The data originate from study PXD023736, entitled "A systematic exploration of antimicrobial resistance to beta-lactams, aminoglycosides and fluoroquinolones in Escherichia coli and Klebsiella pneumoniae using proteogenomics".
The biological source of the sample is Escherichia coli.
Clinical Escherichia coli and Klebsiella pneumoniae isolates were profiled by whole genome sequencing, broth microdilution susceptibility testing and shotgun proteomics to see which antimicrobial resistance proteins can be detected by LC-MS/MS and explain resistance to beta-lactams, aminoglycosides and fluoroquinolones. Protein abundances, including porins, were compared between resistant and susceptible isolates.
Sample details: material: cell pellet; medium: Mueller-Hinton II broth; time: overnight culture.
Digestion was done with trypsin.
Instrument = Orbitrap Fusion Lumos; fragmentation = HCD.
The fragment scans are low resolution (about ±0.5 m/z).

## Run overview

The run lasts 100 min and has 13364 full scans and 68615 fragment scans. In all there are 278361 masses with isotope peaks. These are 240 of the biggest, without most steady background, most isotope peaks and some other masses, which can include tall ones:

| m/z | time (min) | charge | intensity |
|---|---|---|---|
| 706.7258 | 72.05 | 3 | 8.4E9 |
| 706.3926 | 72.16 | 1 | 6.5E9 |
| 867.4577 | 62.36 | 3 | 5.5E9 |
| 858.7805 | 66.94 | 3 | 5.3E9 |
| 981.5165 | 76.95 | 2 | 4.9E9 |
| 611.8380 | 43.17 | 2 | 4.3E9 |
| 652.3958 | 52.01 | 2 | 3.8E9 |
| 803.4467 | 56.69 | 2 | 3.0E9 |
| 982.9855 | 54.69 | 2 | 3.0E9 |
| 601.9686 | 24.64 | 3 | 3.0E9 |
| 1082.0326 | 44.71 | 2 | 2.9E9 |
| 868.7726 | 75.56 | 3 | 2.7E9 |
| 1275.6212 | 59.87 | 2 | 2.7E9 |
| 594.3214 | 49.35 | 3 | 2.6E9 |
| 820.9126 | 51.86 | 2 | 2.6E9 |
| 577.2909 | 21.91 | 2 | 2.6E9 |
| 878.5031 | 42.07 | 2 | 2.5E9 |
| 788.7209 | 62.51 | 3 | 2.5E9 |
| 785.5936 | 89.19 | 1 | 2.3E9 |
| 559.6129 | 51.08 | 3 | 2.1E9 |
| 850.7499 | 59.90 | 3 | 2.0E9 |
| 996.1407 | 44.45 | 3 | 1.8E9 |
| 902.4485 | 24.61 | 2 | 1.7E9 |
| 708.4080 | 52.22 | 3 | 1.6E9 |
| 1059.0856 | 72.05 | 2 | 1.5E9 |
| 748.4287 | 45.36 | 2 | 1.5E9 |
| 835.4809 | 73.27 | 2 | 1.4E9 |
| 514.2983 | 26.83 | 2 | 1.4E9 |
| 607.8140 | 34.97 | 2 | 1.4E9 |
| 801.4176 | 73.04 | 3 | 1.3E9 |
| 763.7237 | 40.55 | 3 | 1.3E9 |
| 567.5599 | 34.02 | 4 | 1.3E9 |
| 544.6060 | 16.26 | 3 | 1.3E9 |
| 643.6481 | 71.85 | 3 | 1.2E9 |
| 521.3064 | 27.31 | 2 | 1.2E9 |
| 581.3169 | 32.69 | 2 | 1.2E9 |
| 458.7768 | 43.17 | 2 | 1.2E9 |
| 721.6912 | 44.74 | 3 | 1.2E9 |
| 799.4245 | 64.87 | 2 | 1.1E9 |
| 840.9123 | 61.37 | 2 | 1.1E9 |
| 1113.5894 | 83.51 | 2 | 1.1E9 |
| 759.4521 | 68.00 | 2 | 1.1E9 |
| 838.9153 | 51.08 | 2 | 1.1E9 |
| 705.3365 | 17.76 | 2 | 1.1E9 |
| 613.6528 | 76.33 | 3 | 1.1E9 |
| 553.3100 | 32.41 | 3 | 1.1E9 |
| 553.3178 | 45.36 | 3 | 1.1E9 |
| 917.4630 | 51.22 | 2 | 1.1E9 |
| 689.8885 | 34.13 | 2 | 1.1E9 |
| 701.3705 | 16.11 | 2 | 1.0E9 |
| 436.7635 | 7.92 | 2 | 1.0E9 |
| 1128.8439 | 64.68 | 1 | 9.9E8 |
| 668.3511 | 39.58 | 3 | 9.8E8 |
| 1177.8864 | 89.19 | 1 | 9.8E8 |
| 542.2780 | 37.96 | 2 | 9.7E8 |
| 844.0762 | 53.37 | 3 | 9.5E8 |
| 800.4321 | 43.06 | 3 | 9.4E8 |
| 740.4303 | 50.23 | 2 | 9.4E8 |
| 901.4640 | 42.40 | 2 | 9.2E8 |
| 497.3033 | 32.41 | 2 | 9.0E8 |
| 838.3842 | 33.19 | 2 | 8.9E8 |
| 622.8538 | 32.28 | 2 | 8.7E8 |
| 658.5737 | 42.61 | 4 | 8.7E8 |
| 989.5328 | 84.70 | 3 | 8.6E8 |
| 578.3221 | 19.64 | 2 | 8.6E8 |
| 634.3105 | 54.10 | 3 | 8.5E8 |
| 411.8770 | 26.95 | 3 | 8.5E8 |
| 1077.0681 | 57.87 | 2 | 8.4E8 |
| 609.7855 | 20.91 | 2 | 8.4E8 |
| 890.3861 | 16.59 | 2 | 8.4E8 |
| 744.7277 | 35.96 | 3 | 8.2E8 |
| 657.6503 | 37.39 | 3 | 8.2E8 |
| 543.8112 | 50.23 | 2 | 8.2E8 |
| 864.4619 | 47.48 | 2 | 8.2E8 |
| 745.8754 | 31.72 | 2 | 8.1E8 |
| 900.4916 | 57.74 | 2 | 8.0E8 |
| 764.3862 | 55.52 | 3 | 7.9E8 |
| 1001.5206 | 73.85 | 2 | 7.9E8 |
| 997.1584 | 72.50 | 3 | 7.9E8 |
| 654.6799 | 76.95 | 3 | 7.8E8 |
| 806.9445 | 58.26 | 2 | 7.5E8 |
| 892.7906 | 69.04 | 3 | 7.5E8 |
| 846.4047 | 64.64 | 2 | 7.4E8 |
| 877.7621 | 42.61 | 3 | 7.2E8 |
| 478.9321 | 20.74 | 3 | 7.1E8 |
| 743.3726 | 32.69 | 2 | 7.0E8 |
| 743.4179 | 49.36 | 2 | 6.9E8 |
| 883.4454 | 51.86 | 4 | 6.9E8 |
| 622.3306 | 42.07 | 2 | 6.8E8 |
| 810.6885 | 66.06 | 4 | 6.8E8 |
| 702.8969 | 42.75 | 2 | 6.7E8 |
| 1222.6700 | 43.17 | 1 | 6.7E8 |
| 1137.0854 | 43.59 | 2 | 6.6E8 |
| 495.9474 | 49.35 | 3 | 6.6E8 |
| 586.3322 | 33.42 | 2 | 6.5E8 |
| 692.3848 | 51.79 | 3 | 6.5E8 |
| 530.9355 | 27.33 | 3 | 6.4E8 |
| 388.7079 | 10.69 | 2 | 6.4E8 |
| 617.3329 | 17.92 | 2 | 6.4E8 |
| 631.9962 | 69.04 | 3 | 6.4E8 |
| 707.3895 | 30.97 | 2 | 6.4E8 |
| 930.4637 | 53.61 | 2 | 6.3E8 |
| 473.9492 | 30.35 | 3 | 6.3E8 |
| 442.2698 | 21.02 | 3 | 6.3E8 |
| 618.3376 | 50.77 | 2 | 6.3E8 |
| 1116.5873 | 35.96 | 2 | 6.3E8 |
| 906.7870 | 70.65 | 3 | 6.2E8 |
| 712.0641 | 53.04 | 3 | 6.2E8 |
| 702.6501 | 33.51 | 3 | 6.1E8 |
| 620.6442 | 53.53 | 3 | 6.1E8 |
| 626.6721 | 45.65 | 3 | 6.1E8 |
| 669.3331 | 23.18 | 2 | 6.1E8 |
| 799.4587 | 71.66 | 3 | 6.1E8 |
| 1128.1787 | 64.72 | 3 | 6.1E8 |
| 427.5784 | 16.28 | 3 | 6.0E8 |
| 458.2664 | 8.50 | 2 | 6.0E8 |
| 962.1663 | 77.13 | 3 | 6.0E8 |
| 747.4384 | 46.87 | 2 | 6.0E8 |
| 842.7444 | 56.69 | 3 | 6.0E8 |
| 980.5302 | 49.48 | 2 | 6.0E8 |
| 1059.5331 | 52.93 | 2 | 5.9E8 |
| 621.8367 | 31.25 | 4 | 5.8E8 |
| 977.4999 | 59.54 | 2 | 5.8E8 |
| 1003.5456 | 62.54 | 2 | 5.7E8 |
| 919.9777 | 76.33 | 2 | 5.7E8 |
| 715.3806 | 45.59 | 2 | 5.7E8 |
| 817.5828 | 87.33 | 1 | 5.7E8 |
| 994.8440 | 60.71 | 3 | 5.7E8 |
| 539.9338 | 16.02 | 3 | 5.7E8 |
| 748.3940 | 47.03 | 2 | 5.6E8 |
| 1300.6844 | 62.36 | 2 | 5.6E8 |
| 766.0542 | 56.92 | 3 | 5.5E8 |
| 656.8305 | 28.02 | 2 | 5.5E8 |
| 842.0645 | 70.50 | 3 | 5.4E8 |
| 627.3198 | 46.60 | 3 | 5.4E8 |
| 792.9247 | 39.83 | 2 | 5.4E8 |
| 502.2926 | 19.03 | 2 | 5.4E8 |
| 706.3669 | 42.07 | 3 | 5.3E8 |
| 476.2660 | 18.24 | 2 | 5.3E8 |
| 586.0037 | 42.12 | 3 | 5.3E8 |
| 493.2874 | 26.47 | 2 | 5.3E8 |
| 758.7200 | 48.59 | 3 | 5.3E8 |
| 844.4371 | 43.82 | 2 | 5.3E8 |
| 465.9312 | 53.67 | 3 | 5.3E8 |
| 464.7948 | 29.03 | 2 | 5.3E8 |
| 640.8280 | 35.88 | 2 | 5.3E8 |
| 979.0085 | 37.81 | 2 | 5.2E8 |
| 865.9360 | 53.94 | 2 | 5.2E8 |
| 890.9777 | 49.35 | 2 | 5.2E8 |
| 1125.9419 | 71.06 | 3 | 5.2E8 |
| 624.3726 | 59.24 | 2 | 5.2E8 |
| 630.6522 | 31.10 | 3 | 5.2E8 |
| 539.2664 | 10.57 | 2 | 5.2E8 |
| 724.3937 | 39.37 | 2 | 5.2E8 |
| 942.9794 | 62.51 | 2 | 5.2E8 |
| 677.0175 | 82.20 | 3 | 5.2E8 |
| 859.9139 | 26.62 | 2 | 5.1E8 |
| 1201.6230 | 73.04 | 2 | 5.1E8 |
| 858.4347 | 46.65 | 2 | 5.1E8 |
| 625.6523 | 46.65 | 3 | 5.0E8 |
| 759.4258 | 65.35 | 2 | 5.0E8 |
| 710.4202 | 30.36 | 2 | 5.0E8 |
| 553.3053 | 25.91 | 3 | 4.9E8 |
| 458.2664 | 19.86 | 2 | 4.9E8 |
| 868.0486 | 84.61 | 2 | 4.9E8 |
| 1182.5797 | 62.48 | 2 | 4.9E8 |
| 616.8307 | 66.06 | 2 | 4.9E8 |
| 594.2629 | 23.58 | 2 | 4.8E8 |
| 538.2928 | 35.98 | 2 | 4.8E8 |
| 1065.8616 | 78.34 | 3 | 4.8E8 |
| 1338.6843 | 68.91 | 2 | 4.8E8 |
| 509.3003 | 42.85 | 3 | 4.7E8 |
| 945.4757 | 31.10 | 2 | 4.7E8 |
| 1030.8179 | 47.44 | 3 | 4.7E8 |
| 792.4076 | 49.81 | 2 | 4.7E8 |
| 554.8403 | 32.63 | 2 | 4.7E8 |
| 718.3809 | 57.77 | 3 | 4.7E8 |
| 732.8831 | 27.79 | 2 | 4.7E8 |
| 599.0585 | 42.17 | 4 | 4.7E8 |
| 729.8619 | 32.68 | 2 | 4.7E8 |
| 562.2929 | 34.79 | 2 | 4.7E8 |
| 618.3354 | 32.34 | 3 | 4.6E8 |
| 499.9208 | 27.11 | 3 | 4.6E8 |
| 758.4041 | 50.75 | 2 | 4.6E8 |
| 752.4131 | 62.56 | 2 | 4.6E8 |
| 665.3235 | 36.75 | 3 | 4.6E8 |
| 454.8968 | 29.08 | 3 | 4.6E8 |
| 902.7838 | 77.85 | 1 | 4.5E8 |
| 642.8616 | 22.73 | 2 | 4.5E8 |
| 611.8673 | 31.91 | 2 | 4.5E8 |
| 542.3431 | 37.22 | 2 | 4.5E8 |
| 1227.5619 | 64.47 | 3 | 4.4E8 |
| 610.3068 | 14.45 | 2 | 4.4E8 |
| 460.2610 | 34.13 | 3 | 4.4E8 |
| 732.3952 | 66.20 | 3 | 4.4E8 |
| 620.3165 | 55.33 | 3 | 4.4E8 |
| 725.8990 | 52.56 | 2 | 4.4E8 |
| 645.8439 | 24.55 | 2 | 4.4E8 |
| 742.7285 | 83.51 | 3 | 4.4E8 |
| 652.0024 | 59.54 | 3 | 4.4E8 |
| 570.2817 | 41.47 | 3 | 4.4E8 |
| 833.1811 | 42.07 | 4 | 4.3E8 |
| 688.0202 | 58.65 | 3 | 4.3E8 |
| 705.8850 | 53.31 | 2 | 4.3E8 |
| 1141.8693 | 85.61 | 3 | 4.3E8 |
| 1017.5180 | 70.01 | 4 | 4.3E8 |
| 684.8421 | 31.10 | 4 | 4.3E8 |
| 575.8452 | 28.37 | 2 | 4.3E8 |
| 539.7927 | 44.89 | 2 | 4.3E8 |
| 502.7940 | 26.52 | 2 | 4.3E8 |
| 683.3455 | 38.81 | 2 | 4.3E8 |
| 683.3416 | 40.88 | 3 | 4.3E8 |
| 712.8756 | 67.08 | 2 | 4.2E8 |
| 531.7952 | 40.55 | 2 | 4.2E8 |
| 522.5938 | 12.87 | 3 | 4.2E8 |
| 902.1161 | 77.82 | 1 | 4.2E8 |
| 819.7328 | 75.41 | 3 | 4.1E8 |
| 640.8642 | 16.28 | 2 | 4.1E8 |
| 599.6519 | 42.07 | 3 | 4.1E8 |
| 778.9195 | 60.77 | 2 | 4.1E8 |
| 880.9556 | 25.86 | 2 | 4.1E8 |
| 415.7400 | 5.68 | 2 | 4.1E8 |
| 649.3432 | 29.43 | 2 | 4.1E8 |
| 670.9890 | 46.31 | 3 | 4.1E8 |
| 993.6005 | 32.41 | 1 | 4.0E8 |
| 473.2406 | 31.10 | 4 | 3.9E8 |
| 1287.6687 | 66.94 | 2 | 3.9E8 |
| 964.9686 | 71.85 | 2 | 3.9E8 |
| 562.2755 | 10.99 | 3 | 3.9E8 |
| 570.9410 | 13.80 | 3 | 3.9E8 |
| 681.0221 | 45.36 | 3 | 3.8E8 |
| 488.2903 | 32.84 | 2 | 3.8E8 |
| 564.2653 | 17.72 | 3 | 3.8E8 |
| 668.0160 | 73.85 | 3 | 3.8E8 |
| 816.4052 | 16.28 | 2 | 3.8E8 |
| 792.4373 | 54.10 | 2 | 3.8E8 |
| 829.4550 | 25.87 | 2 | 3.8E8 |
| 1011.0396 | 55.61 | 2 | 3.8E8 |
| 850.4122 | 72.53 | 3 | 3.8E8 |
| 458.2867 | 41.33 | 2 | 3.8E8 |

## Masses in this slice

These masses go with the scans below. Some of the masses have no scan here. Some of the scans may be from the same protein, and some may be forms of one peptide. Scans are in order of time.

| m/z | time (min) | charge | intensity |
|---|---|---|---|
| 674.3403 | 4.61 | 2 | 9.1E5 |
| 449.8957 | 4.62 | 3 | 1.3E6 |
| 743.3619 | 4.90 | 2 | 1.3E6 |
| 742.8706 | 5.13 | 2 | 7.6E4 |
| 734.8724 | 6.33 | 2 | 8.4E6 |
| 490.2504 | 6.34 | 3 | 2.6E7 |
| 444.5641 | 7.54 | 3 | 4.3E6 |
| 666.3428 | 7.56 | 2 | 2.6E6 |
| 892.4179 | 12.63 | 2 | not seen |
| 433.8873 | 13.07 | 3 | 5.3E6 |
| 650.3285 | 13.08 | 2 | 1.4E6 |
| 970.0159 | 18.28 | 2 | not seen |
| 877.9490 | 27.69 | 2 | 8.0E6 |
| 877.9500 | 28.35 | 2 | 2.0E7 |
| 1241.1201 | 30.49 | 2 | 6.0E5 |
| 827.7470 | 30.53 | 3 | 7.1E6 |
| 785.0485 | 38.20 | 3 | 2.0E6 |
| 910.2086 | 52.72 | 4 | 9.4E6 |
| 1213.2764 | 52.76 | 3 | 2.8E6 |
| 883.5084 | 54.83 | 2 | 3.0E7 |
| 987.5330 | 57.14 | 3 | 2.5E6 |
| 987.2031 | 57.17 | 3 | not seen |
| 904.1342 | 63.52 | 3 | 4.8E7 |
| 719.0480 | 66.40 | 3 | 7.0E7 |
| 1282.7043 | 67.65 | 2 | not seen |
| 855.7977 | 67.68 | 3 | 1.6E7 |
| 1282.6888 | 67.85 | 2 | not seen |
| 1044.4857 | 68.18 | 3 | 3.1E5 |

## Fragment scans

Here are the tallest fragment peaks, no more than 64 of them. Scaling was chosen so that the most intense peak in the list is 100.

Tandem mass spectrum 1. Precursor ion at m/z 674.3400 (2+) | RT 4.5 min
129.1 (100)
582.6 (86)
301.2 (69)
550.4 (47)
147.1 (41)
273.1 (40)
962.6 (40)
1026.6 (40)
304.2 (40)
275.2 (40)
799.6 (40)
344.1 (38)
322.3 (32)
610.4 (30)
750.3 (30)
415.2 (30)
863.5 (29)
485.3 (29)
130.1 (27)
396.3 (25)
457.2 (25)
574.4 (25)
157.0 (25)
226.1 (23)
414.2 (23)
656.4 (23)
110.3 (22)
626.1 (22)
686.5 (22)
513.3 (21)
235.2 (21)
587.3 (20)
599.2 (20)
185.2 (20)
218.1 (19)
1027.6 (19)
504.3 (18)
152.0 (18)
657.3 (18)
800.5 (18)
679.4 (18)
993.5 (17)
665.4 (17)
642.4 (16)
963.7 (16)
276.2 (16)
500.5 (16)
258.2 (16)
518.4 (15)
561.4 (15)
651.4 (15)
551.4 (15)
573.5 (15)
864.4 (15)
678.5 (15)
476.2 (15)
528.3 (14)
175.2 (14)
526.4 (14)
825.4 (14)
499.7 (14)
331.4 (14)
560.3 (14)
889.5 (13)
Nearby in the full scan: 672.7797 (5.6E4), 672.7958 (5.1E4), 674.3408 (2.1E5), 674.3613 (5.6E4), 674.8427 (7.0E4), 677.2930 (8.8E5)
Peak assignments: y_1-H2O at 129.1 | y_1 at 147.1 | a_2 at 157.0 | b_2 at 185.2 | y_2 at 275.2 | b_3-H2O at 304.2 | b_3 at 322.3 | a_4 at 457.2 | b_4 at 485.3 | y_4 at 504.3 | y_9^2+ at 582.6 | y_5 at 651.4 | precursor-H2O^2+ at 665.4 | b_6-H2O at 679.4 | y_6 at 750.3 | y_7 at 863.5 | y_7 iso1 at 864.4 | y_8 at 1026.6 | y_8 iso1 at 1027.6
ID: SPHYIVM(ox)NDKK (confident)
Protein: Glutamate/gamma-aminobutyrate antiporter (gadC, P58229)

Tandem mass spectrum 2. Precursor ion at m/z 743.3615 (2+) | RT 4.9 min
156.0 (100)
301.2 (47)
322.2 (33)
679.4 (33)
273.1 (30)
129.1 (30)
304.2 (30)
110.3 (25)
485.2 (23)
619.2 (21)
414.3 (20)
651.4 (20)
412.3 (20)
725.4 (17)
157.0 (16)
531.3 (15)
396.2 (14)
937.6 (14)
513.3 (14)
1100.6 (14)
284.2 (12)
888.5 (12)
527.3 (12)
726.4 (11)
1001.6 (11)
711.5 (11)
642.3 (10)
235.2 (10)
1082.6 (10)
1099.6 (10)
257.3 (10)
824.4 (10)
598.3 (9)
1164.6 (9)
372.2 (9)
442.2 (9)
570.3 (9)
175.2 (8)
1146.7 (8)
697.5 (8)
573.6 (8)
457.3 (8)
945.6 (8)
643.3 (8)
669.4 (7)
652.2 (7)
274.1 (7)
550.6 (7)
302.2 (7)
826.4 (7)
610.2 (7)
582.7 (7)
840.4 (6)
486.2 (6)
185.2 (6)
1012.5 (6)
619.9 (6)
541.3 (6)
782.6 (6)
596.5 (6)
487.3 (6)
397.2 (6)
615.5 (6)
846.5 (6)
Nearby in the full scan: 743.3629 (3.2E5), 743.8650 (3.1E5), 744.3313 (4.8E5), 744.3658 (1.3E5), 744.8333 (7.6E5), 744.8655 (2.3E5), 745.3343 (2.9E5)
Against scan 1, the neutral mass is about 138.04 Da heavier. Recurring here: scan 1's b_2, b_3 and b_4. Moved by the same mass, divided by the ion's charge: that scan's y_4 to 642.3 (y_5 here), y_6 to 888.5 (y_7 here), y_7 to 1001.6 (y_8 here), y_8 to 1164.6 (y_9 here), y_9^2+ to 651.4 (y_10^2+ here).
Peak assignments: y_1 at 156.0 | b_2 at 185.2 | y_2 at 284.2 | b_3-H2O at 304.2 | b_3 at 322.2 | y_3 at 412.3 | a_4 at 457.3 | b_4 at 485.2 | b_4 iso1 at 486.2 | y_4 at 527.3 | a_5 at 570.3 | b_5 at 598.3 | y_5 at 642.3 | y_10^2+ at 651.4 | a_6 at 669.4 | b_6-H2O at 679.4 | b_6 at 697.5 | b_7-H2O at 826.4 | y_7 at 888.5 | y_8 at 1001.6 | y_9 at 1164.6
ID: SPHYIVM(ox)N(deam)DKKH (confident)
Protein: Glutamate/gamma-aminobutyrate antiporter (gadC, P58229)

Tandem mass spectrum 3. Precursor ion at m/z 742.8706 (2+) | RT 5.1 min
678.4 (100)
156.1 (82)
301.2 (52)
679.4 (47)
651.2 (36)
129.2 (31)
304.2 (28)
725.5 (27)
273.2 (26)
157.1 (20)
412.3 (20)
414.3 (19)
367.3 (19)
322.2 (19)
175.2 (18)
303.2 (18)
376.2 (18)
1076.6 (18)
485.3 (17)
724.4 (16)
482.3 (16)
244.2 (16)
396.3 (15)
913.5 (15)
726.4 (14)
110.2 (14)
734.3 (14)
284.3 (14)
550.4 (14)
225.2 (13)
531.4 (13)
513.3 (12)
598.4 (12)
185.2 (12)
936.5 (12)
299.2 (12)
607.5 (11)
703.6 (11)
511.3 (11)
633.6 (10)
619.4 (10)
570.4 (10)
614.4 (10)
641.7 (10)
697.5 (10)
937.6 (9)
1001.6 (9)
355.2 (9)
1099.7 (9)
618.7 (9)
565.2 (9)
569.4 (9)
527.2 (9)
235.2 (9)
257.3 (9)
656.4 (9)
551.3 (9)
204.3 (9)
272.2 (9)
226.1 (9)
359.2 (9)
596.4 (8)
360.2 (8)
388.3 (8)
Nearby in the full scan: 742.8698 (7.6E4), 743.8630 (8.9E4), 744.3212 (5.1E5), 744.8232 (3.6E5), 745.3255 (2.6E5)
Compared with scan 2, the neutral mass is about 0.98 Da lighter. The peaks in common include that scan's b_4, b_5, b_6, y_1, y_2, y_3, y_4 and y_10^2+.
Peak assignments: immonium H at 110.2 | y_1 at 156.1 | b_2 at 185.2 | y_2 at 284.3 | b_3-H2O at 304.2 | b_3 at 322.2 | y_3 at 412.3 | b_4 at 485.3 | y_4 at 527.2 | a_5 at 570.4 | b_5 at 598.4 | y_10^2+ at 651.2 | b_6 at 697.5
ID: SPHYIVM(ox)NDKKH (confident)
Protein: Glutamate/gamma-aminobutyrate antiporter (gadC, P58229)

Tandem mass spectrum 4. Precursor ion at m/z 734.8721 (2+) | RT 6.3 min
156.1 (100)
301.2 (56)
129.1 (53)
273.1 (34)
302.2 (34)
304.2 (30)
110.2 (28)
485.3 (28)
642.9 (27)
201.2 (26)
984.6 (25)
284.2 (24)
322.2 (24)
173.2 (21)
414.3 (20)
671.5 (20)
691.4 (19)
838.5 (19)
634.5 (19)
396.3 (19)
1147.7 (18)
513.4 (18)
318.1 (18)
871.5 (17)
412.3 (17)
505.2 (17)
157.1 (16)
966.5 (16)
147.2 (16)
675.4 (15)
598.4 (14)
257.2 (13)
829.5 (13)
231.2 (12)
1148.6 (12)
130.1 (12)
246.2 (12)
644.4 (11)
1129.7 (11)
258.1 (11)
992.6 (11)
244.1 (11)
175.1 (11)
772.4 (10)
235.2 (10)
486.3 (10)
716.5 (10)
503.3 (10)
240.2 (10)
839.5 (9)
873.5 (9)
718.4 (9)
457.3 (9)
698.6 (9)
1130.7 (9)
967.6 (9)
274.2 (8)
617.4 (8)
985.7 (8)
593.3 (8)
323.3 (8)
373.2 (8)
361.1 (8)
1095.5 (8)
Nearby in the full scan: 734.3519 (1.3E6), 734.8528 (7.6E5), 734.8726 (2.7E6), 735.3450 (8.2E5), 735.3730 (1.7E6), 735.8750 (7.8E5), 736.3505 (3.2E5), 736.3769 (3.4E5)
Against scan 3, this peptide measures about 16.00 Da lighter. The peaks in common include scan 3's b_3, b_4, b_5, y_1, y_2 and y_3. Moved by the same mass, divided by the ion's charge: scan 3's y_10^2+ to 642.9.
Peak assignments: immonium H at 110.2 | y_1 at 156.1 | y_2 at 284.2 | b_3-H2O at 304.2 | b_3 at 322.2 | y_3 at 412.3 | a_4 at 457.3 | b_4 at 485.3 | b_4 iso1 at 486.3 | b_5 at 598.4 | y_10^2+ at 642.9 | y_11^2+ at 691.4 | y_6 at 772.4 | y_7 at 871.5 | y_8-H2O at 966.5 | y_8 at 984.6 | y_8 iso1 at 985.7 | y_9 at 1147.7 | y_9 iso1 at 1148.6
ID: SPHYIVMNDKKH (confident)
Protein: Glutamate/gamma-aminobutyrate antiporter (gadC, P58229)

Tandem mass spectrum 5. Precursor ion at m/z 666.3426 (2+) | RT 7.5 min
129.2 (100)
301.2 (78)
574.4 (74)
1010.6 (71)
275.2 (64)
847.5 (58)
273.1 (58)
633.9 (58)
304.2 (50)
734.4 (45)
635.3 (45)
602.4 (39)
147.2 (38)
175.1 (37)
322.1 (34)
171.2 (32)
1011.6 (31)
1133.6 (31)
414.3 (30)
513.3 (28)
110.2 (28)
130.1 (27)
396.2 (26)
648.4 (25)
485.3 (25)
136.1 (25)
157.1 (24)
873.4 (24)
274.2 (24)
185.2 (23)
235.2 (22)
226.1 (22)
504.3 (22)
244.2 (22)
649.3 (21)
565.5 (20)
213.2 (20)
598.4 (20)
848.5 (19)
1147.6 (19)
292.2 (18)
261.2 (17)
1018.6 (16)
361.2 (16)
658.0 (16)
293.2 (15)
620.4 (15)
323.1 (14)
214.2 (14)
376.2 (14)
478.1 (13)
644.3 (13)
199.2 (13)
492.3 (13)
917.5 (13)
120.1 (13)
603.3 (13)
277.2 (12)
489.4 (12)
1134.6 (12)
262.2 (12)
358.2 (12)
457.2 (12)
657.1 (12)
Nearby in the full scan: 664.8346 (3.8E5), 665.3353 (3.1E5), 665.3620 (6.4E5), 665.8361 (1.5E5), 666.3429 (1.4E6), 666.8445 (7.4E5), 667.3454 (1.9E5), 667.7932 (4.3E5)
Relative to scan 1, this peptide measures about 15.99 Da lighter. Shared peaks include that scan's b_2, b_3, b_4, y_1, y_2 and y_4. Moved by the same mass, divided by the ion's charge: scan 1's y_5 to 635.3, y_6 to 734.4, y_7 to 847.5, y_8 to 1010.6, y_9^2+ to 574.4.
Peak assignments: immonium H at 110.2 | y_1-H2O at 129.2 | immonium Y at 136.1 | y_1 at 147.2 | a_2 at 157.1 | b_2 at 185.2 | y_2 at 275.2 | b_3-H2O at 304.2 | b_3 at 322.1 | a_4 at 457.2 | b_4 at 485.3 | y_4 at 504.3 | y_9^2+ at 574.4 | b_5 at 598.4 | y_5 at 635.3 | y_6 at 734.4 | y_7 at 847.5 | y_7 iso1 at 848.5 | y_8 at 1010.6 | y_8 iso1 at 1011.6 | y_9 at 1147.6
ID: SPHYIVMNDKK (confident)
Protein: Glutamate/gamma-aminobutyrate antiporter (gadC, P58229)

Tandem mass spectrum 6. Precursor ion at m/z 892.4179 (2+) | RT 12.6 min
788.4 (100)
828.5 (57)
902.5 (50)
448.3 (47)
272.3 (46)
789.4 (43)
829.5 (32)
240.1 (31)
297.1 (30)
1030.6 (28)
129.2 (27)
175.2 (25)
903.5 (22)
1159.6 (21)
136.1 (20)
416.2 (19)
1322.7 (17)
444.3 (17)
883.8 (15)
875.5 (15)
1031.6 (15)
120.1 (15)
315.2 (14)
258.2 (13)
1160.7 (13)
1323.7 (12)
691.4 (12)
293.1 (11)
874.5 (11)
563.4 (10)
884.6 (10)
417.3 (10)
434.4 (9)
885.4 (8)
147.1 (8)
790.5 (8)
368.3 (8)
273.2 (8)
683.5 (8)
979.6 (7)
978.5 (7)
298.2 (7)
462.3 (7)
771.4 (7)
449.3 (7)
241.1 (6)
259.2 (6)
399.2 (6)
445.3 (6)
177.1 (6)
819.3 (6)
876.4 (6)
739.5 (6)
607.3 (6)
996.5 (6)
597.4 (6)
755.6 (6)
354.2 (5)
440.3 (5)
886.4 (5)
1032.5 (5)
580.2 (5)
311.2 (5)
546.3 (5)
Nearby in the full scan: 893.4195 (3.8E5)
Peak assignments: immonium F at 120.1 | immonium Y at 136.1 | y_1 at 175.2 | b_2-H2O at 240.1 | b_2 at 258.2 | b_3-H2O at 297.1 | b_3 at 315.2 | a_4 at 434.4 | b_4-H2O at 444.3 | y_4 at 448.3 | y_4 iso1 at 449.3 | b_4 at 462.3 | y_5-NH3 at 546.3 | y_5 at 563.4 | a_5 at 597.4 | b_5-H2O at 607.3 | y_7 at 691.4 | y_8-NH3 at 771.4 | y_8 at 788.4 | y_8 iso1 at 789.4 | precursor-H2O^2+ at 883.8 | y_9 at 902.5 | y_9 iso1 at 903.5 | b_8-H2O at 978.5 | b_8-NH3 at 979.6 | b_8 at 996.5 | y_10 at 1030.6 | y_10 iso1 at 1031.6 | y_11 at 1159.6 | y_11 iso1 at 1160.7 | y_12 at 1322.7 | y_12 iso1 at 1323.7
ID: EQGFYEKNPGADTATR (confident)
Protein: sn-glycerol-3-phosphate-binding periplasmic protein UgpB (ugpB, P0AG81)

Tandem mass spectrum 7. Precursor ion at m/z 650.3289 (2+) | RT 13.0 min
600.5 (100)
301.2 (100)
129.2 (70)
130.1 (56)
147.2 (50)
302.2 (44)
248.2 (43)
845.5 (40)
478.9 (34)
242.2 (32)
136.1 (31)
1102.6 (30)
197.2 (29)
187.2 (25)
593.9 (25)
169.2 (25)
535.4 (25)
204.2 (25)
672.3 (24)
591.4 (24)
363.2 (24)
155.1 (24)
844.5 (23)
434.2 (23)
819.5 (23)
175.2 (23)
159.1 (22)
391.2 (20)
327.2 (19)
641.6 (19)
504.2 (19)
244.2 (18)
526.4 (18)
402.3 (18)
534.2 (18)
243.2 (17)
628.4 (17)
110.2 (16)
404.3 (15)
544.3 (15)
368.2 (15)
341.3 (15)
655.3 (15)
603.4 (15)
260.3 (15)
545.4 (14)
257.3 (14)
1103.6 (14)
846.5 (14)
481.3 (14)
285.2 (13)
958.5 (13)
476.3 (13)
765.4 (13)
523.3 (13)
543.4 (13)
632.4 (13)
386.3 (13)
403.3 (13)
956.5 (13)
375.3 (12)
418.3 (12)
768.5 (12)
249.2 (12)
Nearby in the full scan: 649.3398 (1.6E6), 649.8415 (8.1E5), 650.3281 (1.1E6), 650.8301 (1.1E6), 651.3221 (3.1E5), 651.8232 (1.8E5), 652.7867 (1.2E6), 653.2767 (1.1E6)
Peak assignments: immonium H at 110.2 | y_1-H2O at 129.2 | y_1 at 147.2 | immonium W at 159.1 | a_2 at 187.2 | b_2-H2O at 197.2 | y_2 at 248.2 | y_3 at 434.2 | y_7^2+ at 478.9 | b_4 at 481.3 | y_4 at 535.4 | y_8^2+ at 543.4 | y_9^2+ at 593.9 | b_5 at 628.4 | precursor-H2O^2+ at 641.6 | y_5 at 672.3 | b_6 at 765.4 | y_6 at 819.5 | y_7 at 956.5
ID: LTEHFHTWTK (confident)
Protein: Formate dehydrogenase, nitrate-inducible, major subunit (fdnG, P24183)

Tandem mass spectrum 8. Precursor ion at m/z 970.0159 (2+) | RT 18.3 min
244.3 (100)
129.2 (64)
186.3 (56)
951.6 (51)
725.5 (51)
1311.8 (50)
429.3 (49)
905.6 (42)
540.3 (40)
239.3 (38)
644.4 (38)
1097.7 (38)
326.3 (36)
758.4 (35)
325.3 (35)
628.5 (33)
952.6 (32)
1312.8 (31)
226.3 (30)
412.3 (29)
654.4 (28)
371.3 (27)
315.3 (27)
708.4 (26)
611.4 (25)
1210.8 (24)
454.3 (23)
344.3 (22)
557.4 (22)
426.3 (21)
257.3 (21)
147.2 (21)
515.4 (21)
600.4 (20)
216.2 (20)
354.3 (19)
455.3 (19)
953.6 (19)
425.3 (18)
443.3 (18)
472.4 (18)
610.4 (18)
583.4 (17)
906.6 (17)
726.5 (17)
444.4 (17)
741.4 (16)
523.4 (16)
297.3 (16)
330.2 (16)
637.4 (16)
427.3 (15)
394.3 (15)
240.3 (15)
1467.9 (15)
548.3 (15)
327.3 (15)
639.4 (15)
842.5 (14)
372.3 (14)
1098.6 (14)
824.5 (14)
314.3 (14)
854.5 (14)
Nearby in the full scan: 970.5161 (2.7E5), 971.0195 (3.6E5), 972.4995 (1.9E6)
Peak assignments: y_1-H2O at 129.2 | y_1 at 147.2 | b_2 at 186.3 | y_2-H2O at 226.3 | b_3-H2O at 239.3 | y_2 at 244.3 | b_3 at 257.3 | y_3-H2O at 297.3 | y_3 at 315.3 | b_4-NH3 at 354.3 | b_4 at 371.3 | y_4-NH3 at 412.3 | y_4 at 429.3 | b_5-H2O at 454.3 | b_5 at 472.4 | y_5-NH3 or y_10-H2O^2+ at 540.3 | y_5 at 557.4 | a_7 at 600.4 | b_7-H2O at 610.4 | b_7-NH3 at 611.4 | b_7 at 628.5 | y_6 at 644.4 | y_7-NH3 at 741.4 | y_7 at 758.4 | b_9-H2O at 824.5 | b_9 at 842.5 | y_8-NH3 at 854.5 | y_9-NH3 at 951.6 | y_9-NH3 iso1 at 952.6 | y_10 at 1097.7 | y_10 iso1 at 1098.6 | y_11 at 1210.8 | y_12 at 1311.8 | y_12 iso1 at 1312.8 | y_14 at 1467.9
ID: GKANTGVTLEPINSQNAPK (confident)
Protein: Glutamate/gamma-aminobutyrate antiporter (gadC, P58229)

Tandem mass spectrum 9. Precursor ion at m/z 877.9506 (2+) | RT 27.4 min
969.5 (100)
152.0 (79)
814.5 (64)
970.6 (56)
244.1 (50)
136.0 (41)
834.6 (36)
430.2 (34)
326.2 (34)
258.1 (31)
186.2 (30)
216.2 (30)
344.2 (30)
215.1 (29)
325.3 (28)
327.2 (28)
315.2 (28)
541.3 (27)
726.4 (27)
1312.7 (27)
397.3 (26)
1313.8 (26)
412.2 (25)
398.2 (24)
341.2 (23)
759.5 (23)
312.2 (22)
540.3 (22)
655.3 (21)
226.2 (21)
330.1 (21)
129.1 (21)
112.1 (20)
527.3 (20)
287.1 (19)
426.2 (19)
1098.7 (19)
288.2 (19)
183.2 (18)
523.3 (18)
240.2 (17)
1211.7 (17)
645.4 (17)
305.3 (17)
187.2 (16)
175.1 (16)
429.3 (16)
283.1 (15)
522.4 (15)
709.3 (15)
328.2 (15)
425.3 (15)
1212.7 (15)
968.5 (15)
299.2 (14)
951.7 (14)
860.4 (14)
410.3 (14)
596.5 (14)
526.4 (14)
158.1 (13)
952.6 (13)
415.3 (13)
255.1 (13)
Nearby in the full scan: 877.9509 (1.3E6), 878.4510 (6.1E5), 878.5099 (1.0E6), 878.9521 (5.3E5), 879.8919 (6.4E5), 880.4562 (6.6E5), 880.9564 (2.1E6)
Peak assignments: y_1-H2O at 129.1 | a_2 at 158.1 | b_2 at 186.2 | y_2-H2O at 226.2 | y_2 at 244.1 | b_3 at 287.1 | y_3 at 315.2 | b_4-H2O at 326.2 | b_4 at 344.2 | y_4-H2O at 412.2 | a_5 at 415.3 | b_5-H2O at 425.3 | b_5-NH3 at 426.2 | y_4 at 430.2 | b_6-H2O at 526.4 | b_6-NH3 at 527.3 | y_5-H2O at 540.3 | y_5-NH3 at 541.3 | y_6 at 645.4 | y_7 at 759.5 | y_9 at 969.5 | y_9 iso1 at 970.6 | y_10 at 1098.7 | y_11 at 1211.7 | y_11 iso1 at 1212.7 | y_12 at 1312.7 | y_12 iso1 at 1313.8
ID: ANTGVTLEPINSQN(deam)APK (leaning) / ANTGVTLEPINSQ(deam)NAPK (doubtful)
These differ only in where the modification sits.
Protein: Glutamate/gamma-aminobutyrate antiporter (gadC, P58229)

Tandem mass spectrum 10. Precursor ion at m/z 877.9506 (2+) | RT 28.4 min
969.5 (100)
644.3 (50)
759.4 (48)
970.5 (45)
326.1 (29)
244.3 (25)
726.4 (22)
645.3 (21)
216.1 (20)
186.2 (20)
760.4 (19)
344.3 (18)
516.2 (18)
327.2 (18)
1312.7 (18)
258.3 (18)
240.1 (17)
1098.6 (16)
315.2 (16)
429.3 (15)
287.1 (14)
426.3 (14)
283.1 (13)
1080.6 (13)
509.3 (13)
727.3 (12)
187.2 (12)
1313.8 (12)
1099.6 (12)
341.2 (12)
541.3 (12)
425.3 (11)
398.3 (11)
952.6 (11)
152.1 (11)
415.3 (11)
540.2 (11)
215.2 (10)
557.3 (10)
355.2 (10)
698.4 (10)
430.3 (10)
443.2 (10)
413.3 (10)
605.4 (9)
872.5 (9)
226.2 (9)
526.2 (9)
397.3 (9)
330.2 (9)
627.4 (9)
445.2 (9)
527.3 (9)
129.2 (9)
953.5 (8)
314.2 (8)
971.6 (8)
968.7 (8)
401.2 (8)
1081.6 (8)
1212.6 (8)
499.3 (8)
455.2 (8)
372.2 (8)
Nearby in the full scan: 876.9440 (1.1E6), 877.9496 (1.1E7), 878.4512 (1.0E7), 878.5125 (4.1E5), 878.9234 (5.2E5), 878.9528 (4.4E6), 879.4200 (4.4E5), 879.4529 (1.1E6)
Against scan 8, the neutral mass is about 184.13 Da lighter. The peaks in common include scan 8's y_2, y_3, y_4, y_5 and y_6.
Peak assignments: y_1-H2O at 129.2 | b_2 at 186.2 | y_2-H2O at 226.2 | y_2 at 244.3 | b_3 at 287.1 | y_3 at 315.2 | b_4-H2O at 326.1 | b_4 at 344.3 | a_5 at 415.3 | b_5-H2O at 425.3 | b_5-NH3 at 426.3 | y_4 at 429.3 | b_5 at 443.2 | a_6 at 516.2 | b_6-H2O at 526.2 | y_5 at 557.3 | y_6-NH3 at 627.4 | y_6 at 644.3 | y_6 iso1 at 645.3 | y_7 at 759.4 | y_7 iso1 at 760.4 | y_8 at 872.5 | y_9 at 969.5 | y_9 iso1 at 970.5 | y_10 at 1098.6 | y_10 iso1 at 1099.6 | y_12 at 1312.7 | y_12 iso1 at 1313.8
ID: ANTGVTLEPIN(deam)SQNAPK (leaning) / ANTGVTLEPINSQN(deam)APK (doubtful) / ANTGVTLEPINSQ(deam)NAPK (doubtful)
These differ only in where the modification sits.
Protein: Glutamate/gamma-aminobutyrate antiporter (gadC, P58229)

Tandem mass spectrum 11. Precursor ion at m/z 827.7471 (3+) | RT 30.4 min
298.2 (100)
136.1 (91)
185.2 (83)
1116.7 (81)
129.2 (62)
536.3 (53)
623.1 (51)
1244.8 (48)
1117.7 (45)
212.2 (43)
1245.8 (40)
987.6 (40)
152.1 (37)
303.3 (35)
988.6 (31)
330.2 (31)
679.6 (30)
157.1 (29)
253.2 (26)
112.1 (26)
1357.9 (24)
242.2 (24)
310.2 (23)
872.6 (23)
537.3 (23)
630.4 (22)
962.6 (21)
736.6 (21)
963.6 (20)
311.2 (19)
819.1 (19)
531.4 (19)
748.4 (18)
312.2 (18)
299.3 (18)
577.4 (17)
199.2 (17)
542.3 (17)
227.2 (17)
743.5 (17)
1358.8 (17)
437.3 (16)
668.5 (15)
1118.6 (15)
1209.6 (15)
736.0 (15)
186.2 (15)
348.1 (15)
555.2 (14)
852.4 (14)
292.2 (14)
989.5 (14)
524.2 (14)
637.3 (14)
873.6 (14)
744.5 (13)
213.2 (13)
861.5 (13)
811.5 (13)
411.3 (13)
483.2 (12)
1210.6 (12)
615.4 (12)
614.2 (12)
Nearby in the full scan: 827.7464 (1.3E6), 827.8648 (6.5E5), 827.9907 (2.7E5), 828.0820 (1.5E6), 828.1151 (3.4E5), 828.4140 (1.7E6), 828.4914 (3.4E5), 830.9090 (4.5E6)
Peak assignments: y_1-H2O at 129.2 | immonium Y at 136.1 | y_2-H2O at 292.2 | y_2 at 310.2 | y_4 at 536.3 | y_4 iso1 at 537.3 | b_6-NH3 at 630.4 | y_5 at 637.3 | b_7 at 748.4 | y_7 at 852.4 | b_8 at 861.5 | b_9 at 962.6 | y_11 at 1209.6 | y_11 iso1 at 1210.6
ID: KGYIANTLTPNVGDANSQTPEYK (fairly confident)
Protein: Formate dehydrogenase, nitrate-inducible, major subunit (fdnG, P24183)

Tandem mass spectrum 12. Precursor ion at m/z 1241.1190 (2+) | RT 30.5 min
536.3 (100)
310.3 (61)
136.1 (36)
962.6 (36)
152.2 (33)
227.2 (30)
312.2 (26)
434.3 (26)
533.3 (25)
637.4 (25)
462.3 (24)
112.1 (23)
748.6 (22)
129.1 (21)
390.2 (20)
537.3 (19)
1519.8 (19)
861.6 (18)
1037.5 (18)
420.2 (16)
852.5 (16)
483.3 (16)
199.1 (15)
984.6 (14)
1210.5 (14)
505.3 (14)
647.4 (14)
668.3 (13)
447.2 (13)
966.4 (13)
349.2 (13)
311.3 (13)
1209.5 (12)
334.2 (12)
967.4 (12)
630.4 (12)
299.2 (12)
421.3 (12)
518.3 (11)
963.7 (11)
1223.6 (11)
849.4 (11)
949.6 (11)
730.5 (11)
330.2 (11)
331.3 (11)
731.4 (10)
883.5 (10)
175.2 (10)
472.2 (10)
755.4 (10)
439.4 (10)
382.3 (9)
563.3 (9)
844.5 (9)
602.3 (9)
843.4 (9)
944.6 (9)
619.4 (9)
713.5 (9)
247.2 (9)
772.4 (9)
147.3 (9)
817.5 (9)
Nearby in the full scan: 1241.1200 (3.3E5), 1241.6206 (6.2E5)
The same neutral mass as scan 11, in a different charge state and at about the same time. Shared peaks include that scan's b_7, b_8, b_9, y_2, y_4, y_5, y_7 and y_11.
Peak assignments: y_1-H2O at 129.1 | immonium Y at 136.1 | y_1 at 147.3 | y_2 at 310.3 | b_3 at 349.2 | a_4 at 434.3 | y_3 at 439.4 | b_4 at 462.3 | a_5 at 505.3 | y_4-H2O at 518.3 | b_5 at 533.3 | y_4 at 536.3 | y_4 iso1 at 537.3 | a_6 at 619.4 | b_6-NH3 at 630.4 | y_5 at 637.4 | b_6 at 647.4 | b_7-H2O at 730.5 | b_7 at 748.6 | b_8-H2O at 843.4 | b_8-NH3 at 844.5 | y_7 at 852.5 | b_8 at 861.6 | b_9-H2O at 944.6 | y_8-NH3 at 949.6 | b_9 at 962.6 | b_9 iso1 at 963.7 | y_8 at 966.4 | y_9 at 1037.5 | y_11 at 1209.5 | y_14 at 1519.8
ID: KGYIANTLTPNVGDANSQTPEYK (confident)
Protein: Formate dehydrogenase, nitrate-inducible, major subunit (fdnG, P24183)

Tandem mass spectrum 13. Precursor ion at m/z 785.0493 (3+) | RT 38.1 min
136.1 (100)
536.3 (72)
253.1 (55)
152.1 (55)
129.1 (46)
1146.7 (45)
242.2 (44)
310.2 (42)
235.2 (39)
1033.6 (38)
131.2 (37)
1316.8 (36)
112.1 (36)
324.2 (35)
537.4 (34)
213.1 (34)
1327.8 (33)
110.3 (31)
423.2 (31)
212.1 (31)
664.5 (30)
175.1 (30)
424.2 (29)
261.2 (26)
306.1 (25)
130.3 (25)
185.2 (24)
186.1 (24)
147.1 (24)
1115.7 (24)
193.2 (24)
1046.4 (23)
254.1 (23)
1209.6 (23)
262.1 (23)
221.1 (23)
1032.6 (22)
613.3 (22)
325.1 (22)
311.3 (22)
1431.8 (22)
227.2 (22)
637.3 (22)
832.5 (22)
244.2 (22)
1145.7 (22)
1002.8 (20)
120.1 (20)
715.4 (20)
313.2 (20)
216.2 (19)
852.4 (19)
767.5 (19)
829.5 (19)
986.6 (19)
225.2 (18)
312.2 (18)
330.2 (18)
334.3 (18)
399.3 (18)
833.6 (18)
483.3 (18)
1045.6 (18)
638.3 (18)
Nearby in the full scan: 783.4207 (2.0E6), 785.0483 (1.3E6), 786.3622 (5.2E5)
Relative to scan 11, this peptide measures about 128.09 Da lighter. Shared peaks include scan 11's y_2, y_4, y_5, y_7 and y_11.
Peak assignments: y_1-H2O at 129.1 | immonium Y at 136.1 | y_1 at 147.1 | a_2 at 193.2 | b_2 at 221.1 | a_3 at 306.1 | y_2 at 310.2 | b_3 at 334.3 | y_4 at 536.3 | y_4 iso1 at 537.4 | y_5 at 637.3 | b_7-H2O at 715.4 | y_7 at 852.4 | b_10 at 1045.6 | y_11 at 1209.6 | b_13 at 1316.8
ID: GYIANTLTPNVGDANSQTPEYK (confident)
Protein: Formate dehydrogenase, nitrate-inducible, major subunit (fdnG, P24183)

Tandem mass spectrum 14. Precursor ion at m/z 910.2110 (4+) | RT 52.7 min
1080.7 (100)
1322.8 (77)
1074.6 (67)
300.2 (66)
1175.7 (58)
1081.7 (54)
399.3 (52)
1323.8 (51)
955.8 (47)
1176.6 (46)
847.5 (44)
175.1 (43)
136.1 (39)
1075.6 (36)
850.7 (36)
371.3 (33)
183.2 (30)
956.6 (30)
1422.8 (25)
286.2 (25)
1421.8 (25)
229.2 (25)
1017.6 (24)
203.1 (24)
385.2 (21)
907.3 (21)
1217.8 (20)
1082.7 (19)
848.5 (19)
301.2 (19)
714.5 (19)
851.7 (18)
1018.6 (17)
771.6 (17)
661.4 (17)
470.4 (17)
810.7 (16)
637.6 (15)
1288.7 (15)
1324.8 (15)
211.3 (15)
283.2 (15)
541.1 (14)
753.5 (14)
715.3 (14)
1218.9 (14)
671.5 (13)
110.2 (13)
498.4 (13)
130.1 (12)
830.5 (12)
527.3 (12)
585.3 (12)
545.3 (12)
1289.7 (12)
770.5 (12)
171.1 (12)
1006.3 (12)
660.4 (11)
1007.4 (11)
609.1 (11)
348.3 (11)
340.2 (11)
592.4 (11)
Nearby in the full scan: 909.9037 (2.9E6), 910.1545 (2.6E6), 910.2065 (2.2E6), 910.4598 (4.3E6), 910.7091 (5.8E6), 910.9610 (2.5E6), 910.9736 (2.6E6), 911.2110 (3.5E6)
Peak assignments: immonium H at 110.2 | immonium Y at 136.1 | y_1 at 175.1 | b_2 at 203.1 | b_4-H2O at 371.3 | y_4 at 470.4 | y_10^2+ at 541.1 | y_18^3+ at 637.6 | y_6 at 671.5 | y_13^2+ or y_20^3+ at 714.5 | y_7-NH3 at 753.5 | y_7 at 770.5 | y_14^2+ at 771.6 | y_16^2+ at 850.7 | y_17^2+ at 907.3 | y_18^2+ at 955.8 | y_19^2+ at 1006.3 | y_10 at 1080.7 | y_10 iso1 at 1081.7 | y_22^2+ at 1175.7 | y_11 at 1217.8 | y_11 iso1 at 1218.9 | b_11 at 1288.7 | b_11 iso1 at 1289.7
ID: MAEGPFPEHYEPIETPLGTNPLHPNVVSNPVVR (confident)
Protein: Formate dehydrogenase, nitrate-inducible, major subunit (fdnG, P24183)

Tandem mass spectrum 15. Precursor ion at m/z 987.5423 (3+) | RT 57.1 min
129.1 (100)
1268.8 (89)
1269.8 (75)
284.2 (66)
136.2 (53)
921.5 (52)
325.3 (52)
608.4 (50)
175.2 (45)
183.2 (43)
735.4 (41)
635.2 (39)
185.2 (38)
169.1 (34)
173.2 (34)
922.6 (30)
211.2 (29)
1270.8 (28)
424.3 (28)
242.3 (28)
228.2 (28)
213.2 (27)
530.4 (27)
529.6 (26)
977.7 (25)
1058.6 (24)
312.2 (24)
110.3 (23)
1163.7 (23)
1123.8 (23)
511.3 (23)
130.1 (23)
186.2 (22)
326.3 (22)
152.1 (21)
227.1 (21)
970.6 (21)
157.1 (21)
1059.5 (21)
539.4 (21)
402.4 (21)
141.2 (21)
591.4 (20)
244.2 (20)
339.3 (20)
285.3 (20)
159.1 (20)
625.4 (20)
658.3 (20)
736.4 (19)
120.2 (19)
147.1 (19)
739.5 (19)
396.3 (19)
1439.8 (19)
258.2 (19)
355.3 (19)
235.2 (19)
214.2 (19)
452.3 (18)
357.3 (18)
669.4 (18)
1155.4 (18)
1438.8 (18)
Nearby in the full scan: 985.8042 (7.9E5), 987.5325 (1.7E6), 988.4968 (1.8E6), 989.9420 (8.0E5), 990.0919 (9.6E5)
Peak assignments: immonium H at 110.3 | immonium F at 120.2 | y_1-H2O at 157.1 | immonium W at 159.1 | y_3^2+ at 173.2 | y_1 at 175.2 | y_2-H2O at 228.2 | b_2 at 242.3 | b_3 at 339.3 | y_4 at 402.4 | b_4 at 452.3 | y_11^2+ at 635.2 | y_7 at 735.4 | y_7 iso1 at 736.4 | y_8 at 921.5 | y_8 iso1 at 922.6 | y_9 at 1058.6 | a_11 at 1163.7 | y_11 at 1268.8 | y_11 iso1 at 1269.8 | y_13 at 1438.8 | y_13 iso1 at 1439.8
ID: LKPLNVNGQQVETVGIPIHWGFEGVAR selected as M+2 (leaning) / LKPLNVN(deam)GQQVETVGIPIHWGFEGVAR selected as M+1 (doubtful)
The 1 Da shift has two readings: isotope or deamidation.
Protein: Formate dehydrogenase, nitrate-inducible, major subunit (fdnG, P24183)

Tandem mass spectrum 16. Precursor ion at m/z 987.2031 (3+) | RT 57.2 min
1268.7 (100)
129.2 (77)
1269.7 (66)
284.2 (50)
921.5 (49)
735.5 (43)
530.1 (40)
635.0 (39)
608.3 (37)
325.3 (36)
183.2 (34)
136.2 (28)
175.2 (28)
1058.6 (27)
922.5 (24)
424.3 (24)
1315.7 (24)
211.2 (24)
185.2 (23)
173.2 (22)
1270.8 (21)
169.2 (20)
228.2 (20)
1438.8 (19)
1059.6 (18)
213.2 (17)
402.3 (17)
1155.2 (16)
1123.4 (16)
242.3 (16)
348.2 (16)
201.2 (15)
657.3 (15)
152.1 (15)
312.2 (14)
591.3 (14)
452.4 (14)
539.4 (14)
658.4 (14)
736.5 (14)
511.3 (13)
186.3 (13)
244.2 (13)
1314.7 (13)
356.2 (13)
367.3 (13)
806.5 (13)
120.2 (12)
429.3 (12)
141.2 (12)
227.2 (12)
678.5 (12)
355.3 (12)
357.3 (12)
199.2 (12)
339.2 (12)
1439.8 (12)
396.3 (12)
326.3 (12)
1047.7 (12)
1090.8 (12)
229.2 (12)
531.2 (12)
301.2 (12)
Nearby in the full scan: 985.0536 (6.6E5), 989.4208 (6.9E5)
Peak assignments: immonium F at 120.2 | y_3^2+ at 173.2 | y_1 at 175.2 | y_2-H2O at 228.2 | b_2 at 242.3 | b_5^2+ at 284.2 | b_3 at 339.2 | y_4 at 402.3 | b_4 at 452.4 | y_9^2+ at 530.1 | y_11^2+ at 635.0 | y_6 at 678.5 | y_7 at 735.5 | y_7 iso1 at 736.5 | y_8 at 921.5 | y_8 iso1 at 922.5 | y_9 at 1058.6 | y_9 iso1 at 1059.6 | y_20^2+ at 1090.8 | y_11 at 1268.7 | y_11 iso1 at 1269.7 | y_13 at 1438.8 | y_13 iso1 at 1439.8
ID: LKPLNVNGQQVETVGIPIHWGFEGVAR selected as M+1 (tentative) / LKPLNVN(deam)GQQVETVGIPIHWGFEGVAR (doubtful) / LKPLN(deam)VNGQQVETVGIPIHWGFEGVAR (doubtful)
Protein: Formate dehydrogenase, nitrate-inducible, major subunit (fdnG, P24183)

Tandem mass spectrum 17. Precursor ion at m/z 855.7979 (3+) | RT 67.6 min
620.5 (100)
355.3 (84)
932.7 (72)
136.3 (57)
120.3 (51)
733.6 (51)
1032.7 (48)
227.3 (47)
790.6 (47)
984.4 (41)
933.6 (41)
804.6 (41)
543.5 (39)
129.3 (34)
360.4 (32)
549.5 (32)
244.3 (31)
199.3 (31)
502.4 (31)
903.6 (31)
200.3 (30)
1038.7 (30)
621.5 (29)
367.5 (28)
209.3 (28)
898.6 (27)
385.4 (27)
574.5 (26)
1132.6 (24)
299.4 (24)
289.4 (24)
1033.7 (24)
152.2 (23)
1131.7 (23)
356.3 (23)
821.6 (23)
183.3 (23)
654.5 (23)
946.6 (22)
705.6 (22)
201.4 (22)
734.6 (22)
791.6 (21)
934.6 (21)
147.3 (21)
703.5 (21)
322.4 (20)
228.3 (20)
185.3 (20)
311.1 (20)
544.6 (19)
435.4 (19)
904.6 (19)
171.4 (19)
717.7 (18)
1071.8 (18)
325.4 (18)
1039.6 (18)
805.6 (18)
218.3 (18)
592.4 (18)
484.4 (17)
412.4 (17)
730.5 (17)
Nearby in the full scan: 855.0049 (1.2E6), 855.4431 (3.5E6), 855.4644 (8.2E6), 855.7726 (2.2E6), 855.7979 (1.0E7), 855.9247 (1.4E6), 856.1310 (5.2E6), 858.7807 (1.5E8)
Peak assignments: immonium F at 120.3 | y_1-H2O at 129.3 | y_1 at 147.3 | b_2 at 209.3 | y_2 or b_4^2+ at 218.3 | y_3 at 289.4 | b_6^2+ at 311.1 | b_3 at 322.4 | y_4 at 360.4 | b_7^2+ at 367.5 | b_4 at 435.4 | b_5 at 549.5 | y_6 at 574.5 | b_6 at 620.5 | b_6 iso1 at 621.5 | y_7 at 703.5 | a_7 at 705.6 | b_13^2+ at 717.7 | b_7 at 733.6 | b_7 iso1 at 734.6 | y_8 at 790.6 | y_8 iso1 at 791.6 | b_8 at 804.6 | b_8 iso1 at 805.6 | y_9 at 903.6 | y_9 iso1 at 904.6 | b_9 at 932.7 | b_9 iso1 at 933.6 | y_10 at 1032.7 | y_10 iso1 at 1033.7 | y_11 at 1131.7
ID: HALLNAIAQPEQFVEISETLAAAK selected as M+1 (confident)
Protein: Formate dehydrogenase, nitrate-inducible, major subunit (fdnG, P24183)

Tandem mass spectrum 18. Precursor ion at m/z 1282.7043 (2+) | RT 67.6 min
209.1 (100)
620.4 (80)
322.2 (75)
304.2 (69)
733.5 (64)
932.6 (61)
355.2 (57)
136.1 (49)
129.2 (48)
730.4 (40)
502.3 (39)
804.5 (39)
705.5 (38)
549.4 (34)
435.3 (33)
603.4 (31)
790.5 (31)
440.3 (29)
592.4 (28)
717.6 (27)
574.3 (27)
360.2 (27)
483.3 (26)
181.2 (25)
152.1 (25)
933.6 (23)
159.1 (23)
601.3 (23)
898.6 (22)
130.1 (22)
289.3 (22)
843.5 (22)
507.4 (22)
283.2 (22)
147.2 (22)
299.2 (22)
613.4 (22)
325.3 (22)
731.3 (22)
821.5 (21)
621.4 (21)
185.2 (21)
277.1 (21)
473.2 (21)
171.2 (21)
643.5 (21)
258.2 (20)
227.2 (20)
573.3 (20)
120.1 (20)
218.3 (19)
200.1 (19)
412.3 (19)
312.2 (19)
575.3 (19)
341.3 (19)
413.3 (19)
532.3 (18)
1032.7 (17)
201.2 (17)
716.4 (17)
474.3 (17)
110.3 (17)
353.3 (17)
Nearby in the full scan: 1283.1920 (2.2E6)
Peak assignments: immonium F at 120.1 | y_1-H2O at 129.2 | y_1 at 147.2 | a_2 at 181.2 | y_2-H2O at 200.1 | b_2 at 209.1 | y_2 at 218.3 | y_3 at 289.3 | b_3-H2O at 304.2 | b_3 at 322.2 | y_4 at 360.2 | b_4 at 435.3 | y_5 at 473.2 | b_5-NH3 at 532.3 | b_5 at 549.4 | y_6 at 574.3 | a_6 at 592.4 | b_6-NH3 at 603.4 | b_6 at 620.4 | b_6 iso1 at 621.4 | a_7 at 705.5 | b_7-NH3 at 716.4 | b_13^2+ at 717.6 | b_7 at 733.5 | y_8 at 790.5 | b_8 at 804.5 | b_9 at 932.6 | b_9 iso1 at 933.6 | y_10 at 1032.7
ID: HALLNAIAQPEQFVEISETLAAAK (fairly confident)
Protein: Formate dehydrogenase, nitrate-inducible, major subunit (fdnG, P24183)

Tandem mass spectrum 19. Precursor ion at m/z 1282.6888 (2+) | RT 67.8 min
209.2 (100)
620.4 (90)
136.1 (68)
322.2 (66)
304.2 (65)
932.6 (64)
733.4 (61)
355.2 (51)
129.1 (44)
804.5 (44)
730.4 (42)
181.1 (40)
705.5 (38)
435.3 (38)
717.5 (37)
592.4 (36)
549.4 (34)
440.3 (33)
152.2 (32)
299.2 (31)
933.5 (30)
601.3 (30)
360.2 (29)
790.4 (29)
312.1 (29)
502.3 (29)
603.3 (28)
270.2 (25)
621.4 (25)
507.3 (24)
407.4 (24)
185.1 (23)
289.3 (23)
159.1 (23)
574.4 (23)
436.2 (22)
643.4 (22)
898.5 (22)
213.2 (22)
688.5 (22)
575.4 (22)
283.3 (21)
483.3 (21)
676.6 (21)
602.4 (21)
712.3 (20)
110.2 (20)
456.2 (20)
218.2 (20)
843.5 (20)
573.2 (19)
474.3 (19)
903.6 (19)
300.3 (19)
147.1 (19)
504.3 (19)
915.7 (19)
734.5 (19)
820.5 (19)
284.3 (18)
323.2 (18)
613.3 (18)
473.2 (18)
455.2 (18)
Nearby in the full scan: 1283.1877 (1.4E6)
Same precursor as scan 18 and at about the same time. Shared peaks include that scan's b_13^2+, y_1, y_2, y_3, y_4, y_5, y_6 and y_8.
Peak assignments: y_1-H2O at 129.1 | y_1 at 147.1 | a_2 at 181.1 | b_2 at 209.2 | y_2 at 218.2 | y_3 at 289.3 | b_3-H2O at 304.2 | b_3 at 322.2 | y_4 at 360.2 | a_4 at 407.4 | b_4 at 435.3 | y_5-H2O at 455.2 | y_5 at 473.2 | b_5 at 549.4 | y_6 at 574.4 | a_6 at 592.4 | b_6-NH3 at 603.3 | b_6 at 620.4 | b_6 iso1 at 621.4 | a_7 at 705.5 | b_13^2+ at 717.5 | b_7 at 733.4 | b_7 iso1 at 734.5 | y_8 at 790.4 | b_8 at 804.5 | y_9 at 903.6 | b_9 at 932.6 | b_9 iso1 at 933.5
ID: HALLNAIAQPEQFVEISETLAAAK (confident)
Protein: Formate dehydrogenase, nitrate-inducible, major subunit (fdnG, P24183)

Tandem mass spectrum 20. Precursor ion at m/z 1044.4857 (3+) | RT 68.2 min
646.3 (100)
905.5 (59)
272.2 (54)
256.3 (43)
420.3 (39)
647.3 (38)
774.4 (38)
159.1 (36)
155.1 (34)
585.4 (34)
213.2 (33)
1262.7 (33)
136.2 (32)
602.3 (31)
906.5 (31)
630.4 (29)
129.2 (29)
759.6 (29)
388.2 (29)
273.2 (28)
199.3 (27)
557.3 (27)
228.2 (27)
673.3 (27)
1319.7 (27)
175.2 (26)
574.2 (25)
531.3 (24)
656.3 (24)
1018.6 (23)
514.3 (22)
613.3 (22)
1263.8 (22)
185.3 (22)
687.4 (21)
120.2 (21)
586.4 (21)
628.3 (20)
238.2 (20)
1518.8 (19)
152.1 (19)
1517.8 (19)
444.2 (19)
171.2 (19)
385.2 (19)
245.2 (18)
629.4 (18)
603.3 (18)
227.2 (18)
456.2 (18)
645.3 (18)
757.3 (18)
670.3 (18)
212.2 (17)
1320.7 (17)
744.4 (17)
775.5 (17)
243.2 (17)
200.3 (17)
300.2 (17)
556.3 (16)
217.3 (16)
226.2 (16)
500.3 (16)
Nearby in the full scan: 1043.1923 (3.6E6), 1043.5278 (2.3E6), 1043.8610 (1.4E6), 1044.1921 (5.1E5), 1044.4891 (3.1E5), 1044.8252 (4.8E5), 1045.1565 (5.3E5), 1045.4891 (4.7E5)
Peak assignments: immonium F at 120.2 | immonium W at 159.1 | y_1 at 175.2 | y_4 at 420.3 | y_5-H2O at 531.3 | b_5-H2O at 556.3 | b_5-NH3 at 557.3 | b_5 at 574.2 | y_6-H2O at 628.3 | y_6 at 646.3 | y_6 iso1 at 647.3 | b_6-NH3 at 670.3 | b_6 at 687.4 | y_7-NH3 or b_15^2+ at 757.3 | y_14^2+ at 759.6 | y_7 at 774.4 | y_7 iso1 at 775.5 | y_8 at 905.5 | y_8 iso1 at 906.5 | y_9 at 1018.6 | y_11 at 1262.7 | y_11 iso1 at 1263.8 | y_12 at 1319.7 | y_12 iso1 at 1320.7 | y_14 at 1517.8 | y_14 iso1 at 1518.8
ID: WTGNDIPDFGNAAPGTPTGPFIMQPEGMGR (fairly confident)
Protein: Formate dehydrogenase, nitrate-inducible, major subunit (fdnG, P24183)

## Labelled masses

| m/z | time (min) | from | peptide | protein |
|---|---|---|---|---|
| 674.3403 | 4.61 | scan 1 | SPHYIVM(ox)NDKK | gadC |
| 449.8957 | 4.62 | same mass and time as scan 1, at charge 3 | SPHYIVM(ox)NDKK | gadC |
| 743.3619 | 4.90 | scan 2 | SPHYIVM(ox)N(deam)DKKH | gadC |
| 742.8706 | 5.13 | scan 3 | SPHYIVM(ox)NDKKH | gadC |
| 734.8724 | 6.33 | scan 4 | SPHYIVMNDKKH | gadC |
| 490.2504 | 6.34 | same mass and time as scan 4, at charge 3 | SPHYIVMNDKKH | gadC |
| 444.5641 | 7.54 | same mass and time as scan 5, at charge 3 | SPHYIVMNDKK | gadC |
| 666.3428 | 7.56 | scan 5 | SPHYIVMNDKK | gadC |
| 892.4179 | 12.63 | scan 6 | EQGFYEKNPGADTATR | ugpB |
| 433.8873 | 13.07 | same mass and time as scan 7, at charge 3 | LTEHFHTWTK | fdnG |
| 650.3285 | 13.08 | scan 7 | LTEHFHTWTK | fdnG |
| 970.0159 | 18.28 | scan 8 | GKANTGVTLEPINSQNAPK | gadC |
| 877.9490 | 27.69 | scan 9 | ANTGVTLEPINSQN(deam)APK (site uncertain) | gadC |
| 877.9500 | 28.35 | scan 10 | ANTGVTLEPIN(deam)SQNAPK (site uncertain) | gadC |
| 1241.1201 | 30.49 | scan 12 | KGYIANTLTPNVGDANSQTPEYK | fdnG |
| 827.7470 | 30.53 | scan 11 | KGYIANTLTPNVGDANSQTPEYK | fdnG |
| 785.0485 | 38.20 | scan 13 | GYIANTLTPNVGDANSQTPEYK | fdnG |
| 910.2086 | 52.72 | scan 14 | MAEGPFPEHYEPIETPLGTNPLHPNVVSNPVVR | fdnG |
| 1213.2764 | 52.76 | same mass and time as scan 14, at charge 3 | MAEGPFPEHYEPIETPLGTNPLHPNVVSNPVVR | fdnG |
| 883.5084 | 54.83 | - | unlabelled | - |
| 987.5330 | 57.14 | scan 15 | LKPLNVNGQQVETVGIPIHWGFEGVAR selected as M+2 (uncertain) | fdnG |
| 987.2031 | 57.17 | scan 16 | LKPLNVNGQQVETVGIPIHWGFEGVAR selected as M+1 (modification uncertain) | fdnG |
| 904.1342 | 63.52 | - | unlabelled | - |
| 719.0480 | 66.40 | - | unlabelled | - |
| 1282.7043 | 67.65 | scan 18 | HALLNAIAQPEQFVEISETLAAAK | fdnG |
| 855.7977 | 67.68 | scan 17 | HALLNAIAQPEQFVEISETLAAAK selected as M+1 | fdnG |
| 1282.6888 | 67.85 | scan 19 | HALLNAIAQPEQFVEISETLAAAK | fdnG |
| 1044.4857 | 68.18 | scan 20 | WTGNDIPDFGNAAPGTPTGPFIMQPEGMGR | fdnG |

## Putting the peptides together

- Scans 1, 2, 3, 4, 5, 8, 9 and 10: 4 peptides of Glutamate/gamma-aminobutyrate antiporter (gadC, P58229). These scans cover residues 471-489 and 500-511 of its 511 residues.
- Scans 7, 11, 12, 13, 14, 15, 16, 17, 18, 19 and 20: 7 peptides of Formate dehydrogenase, nitrate-inducible, major subunit (fdnG, P24183). These scans cover residues 805-834, 841-873, 897-930 and 957-1006 of its 1015 residues.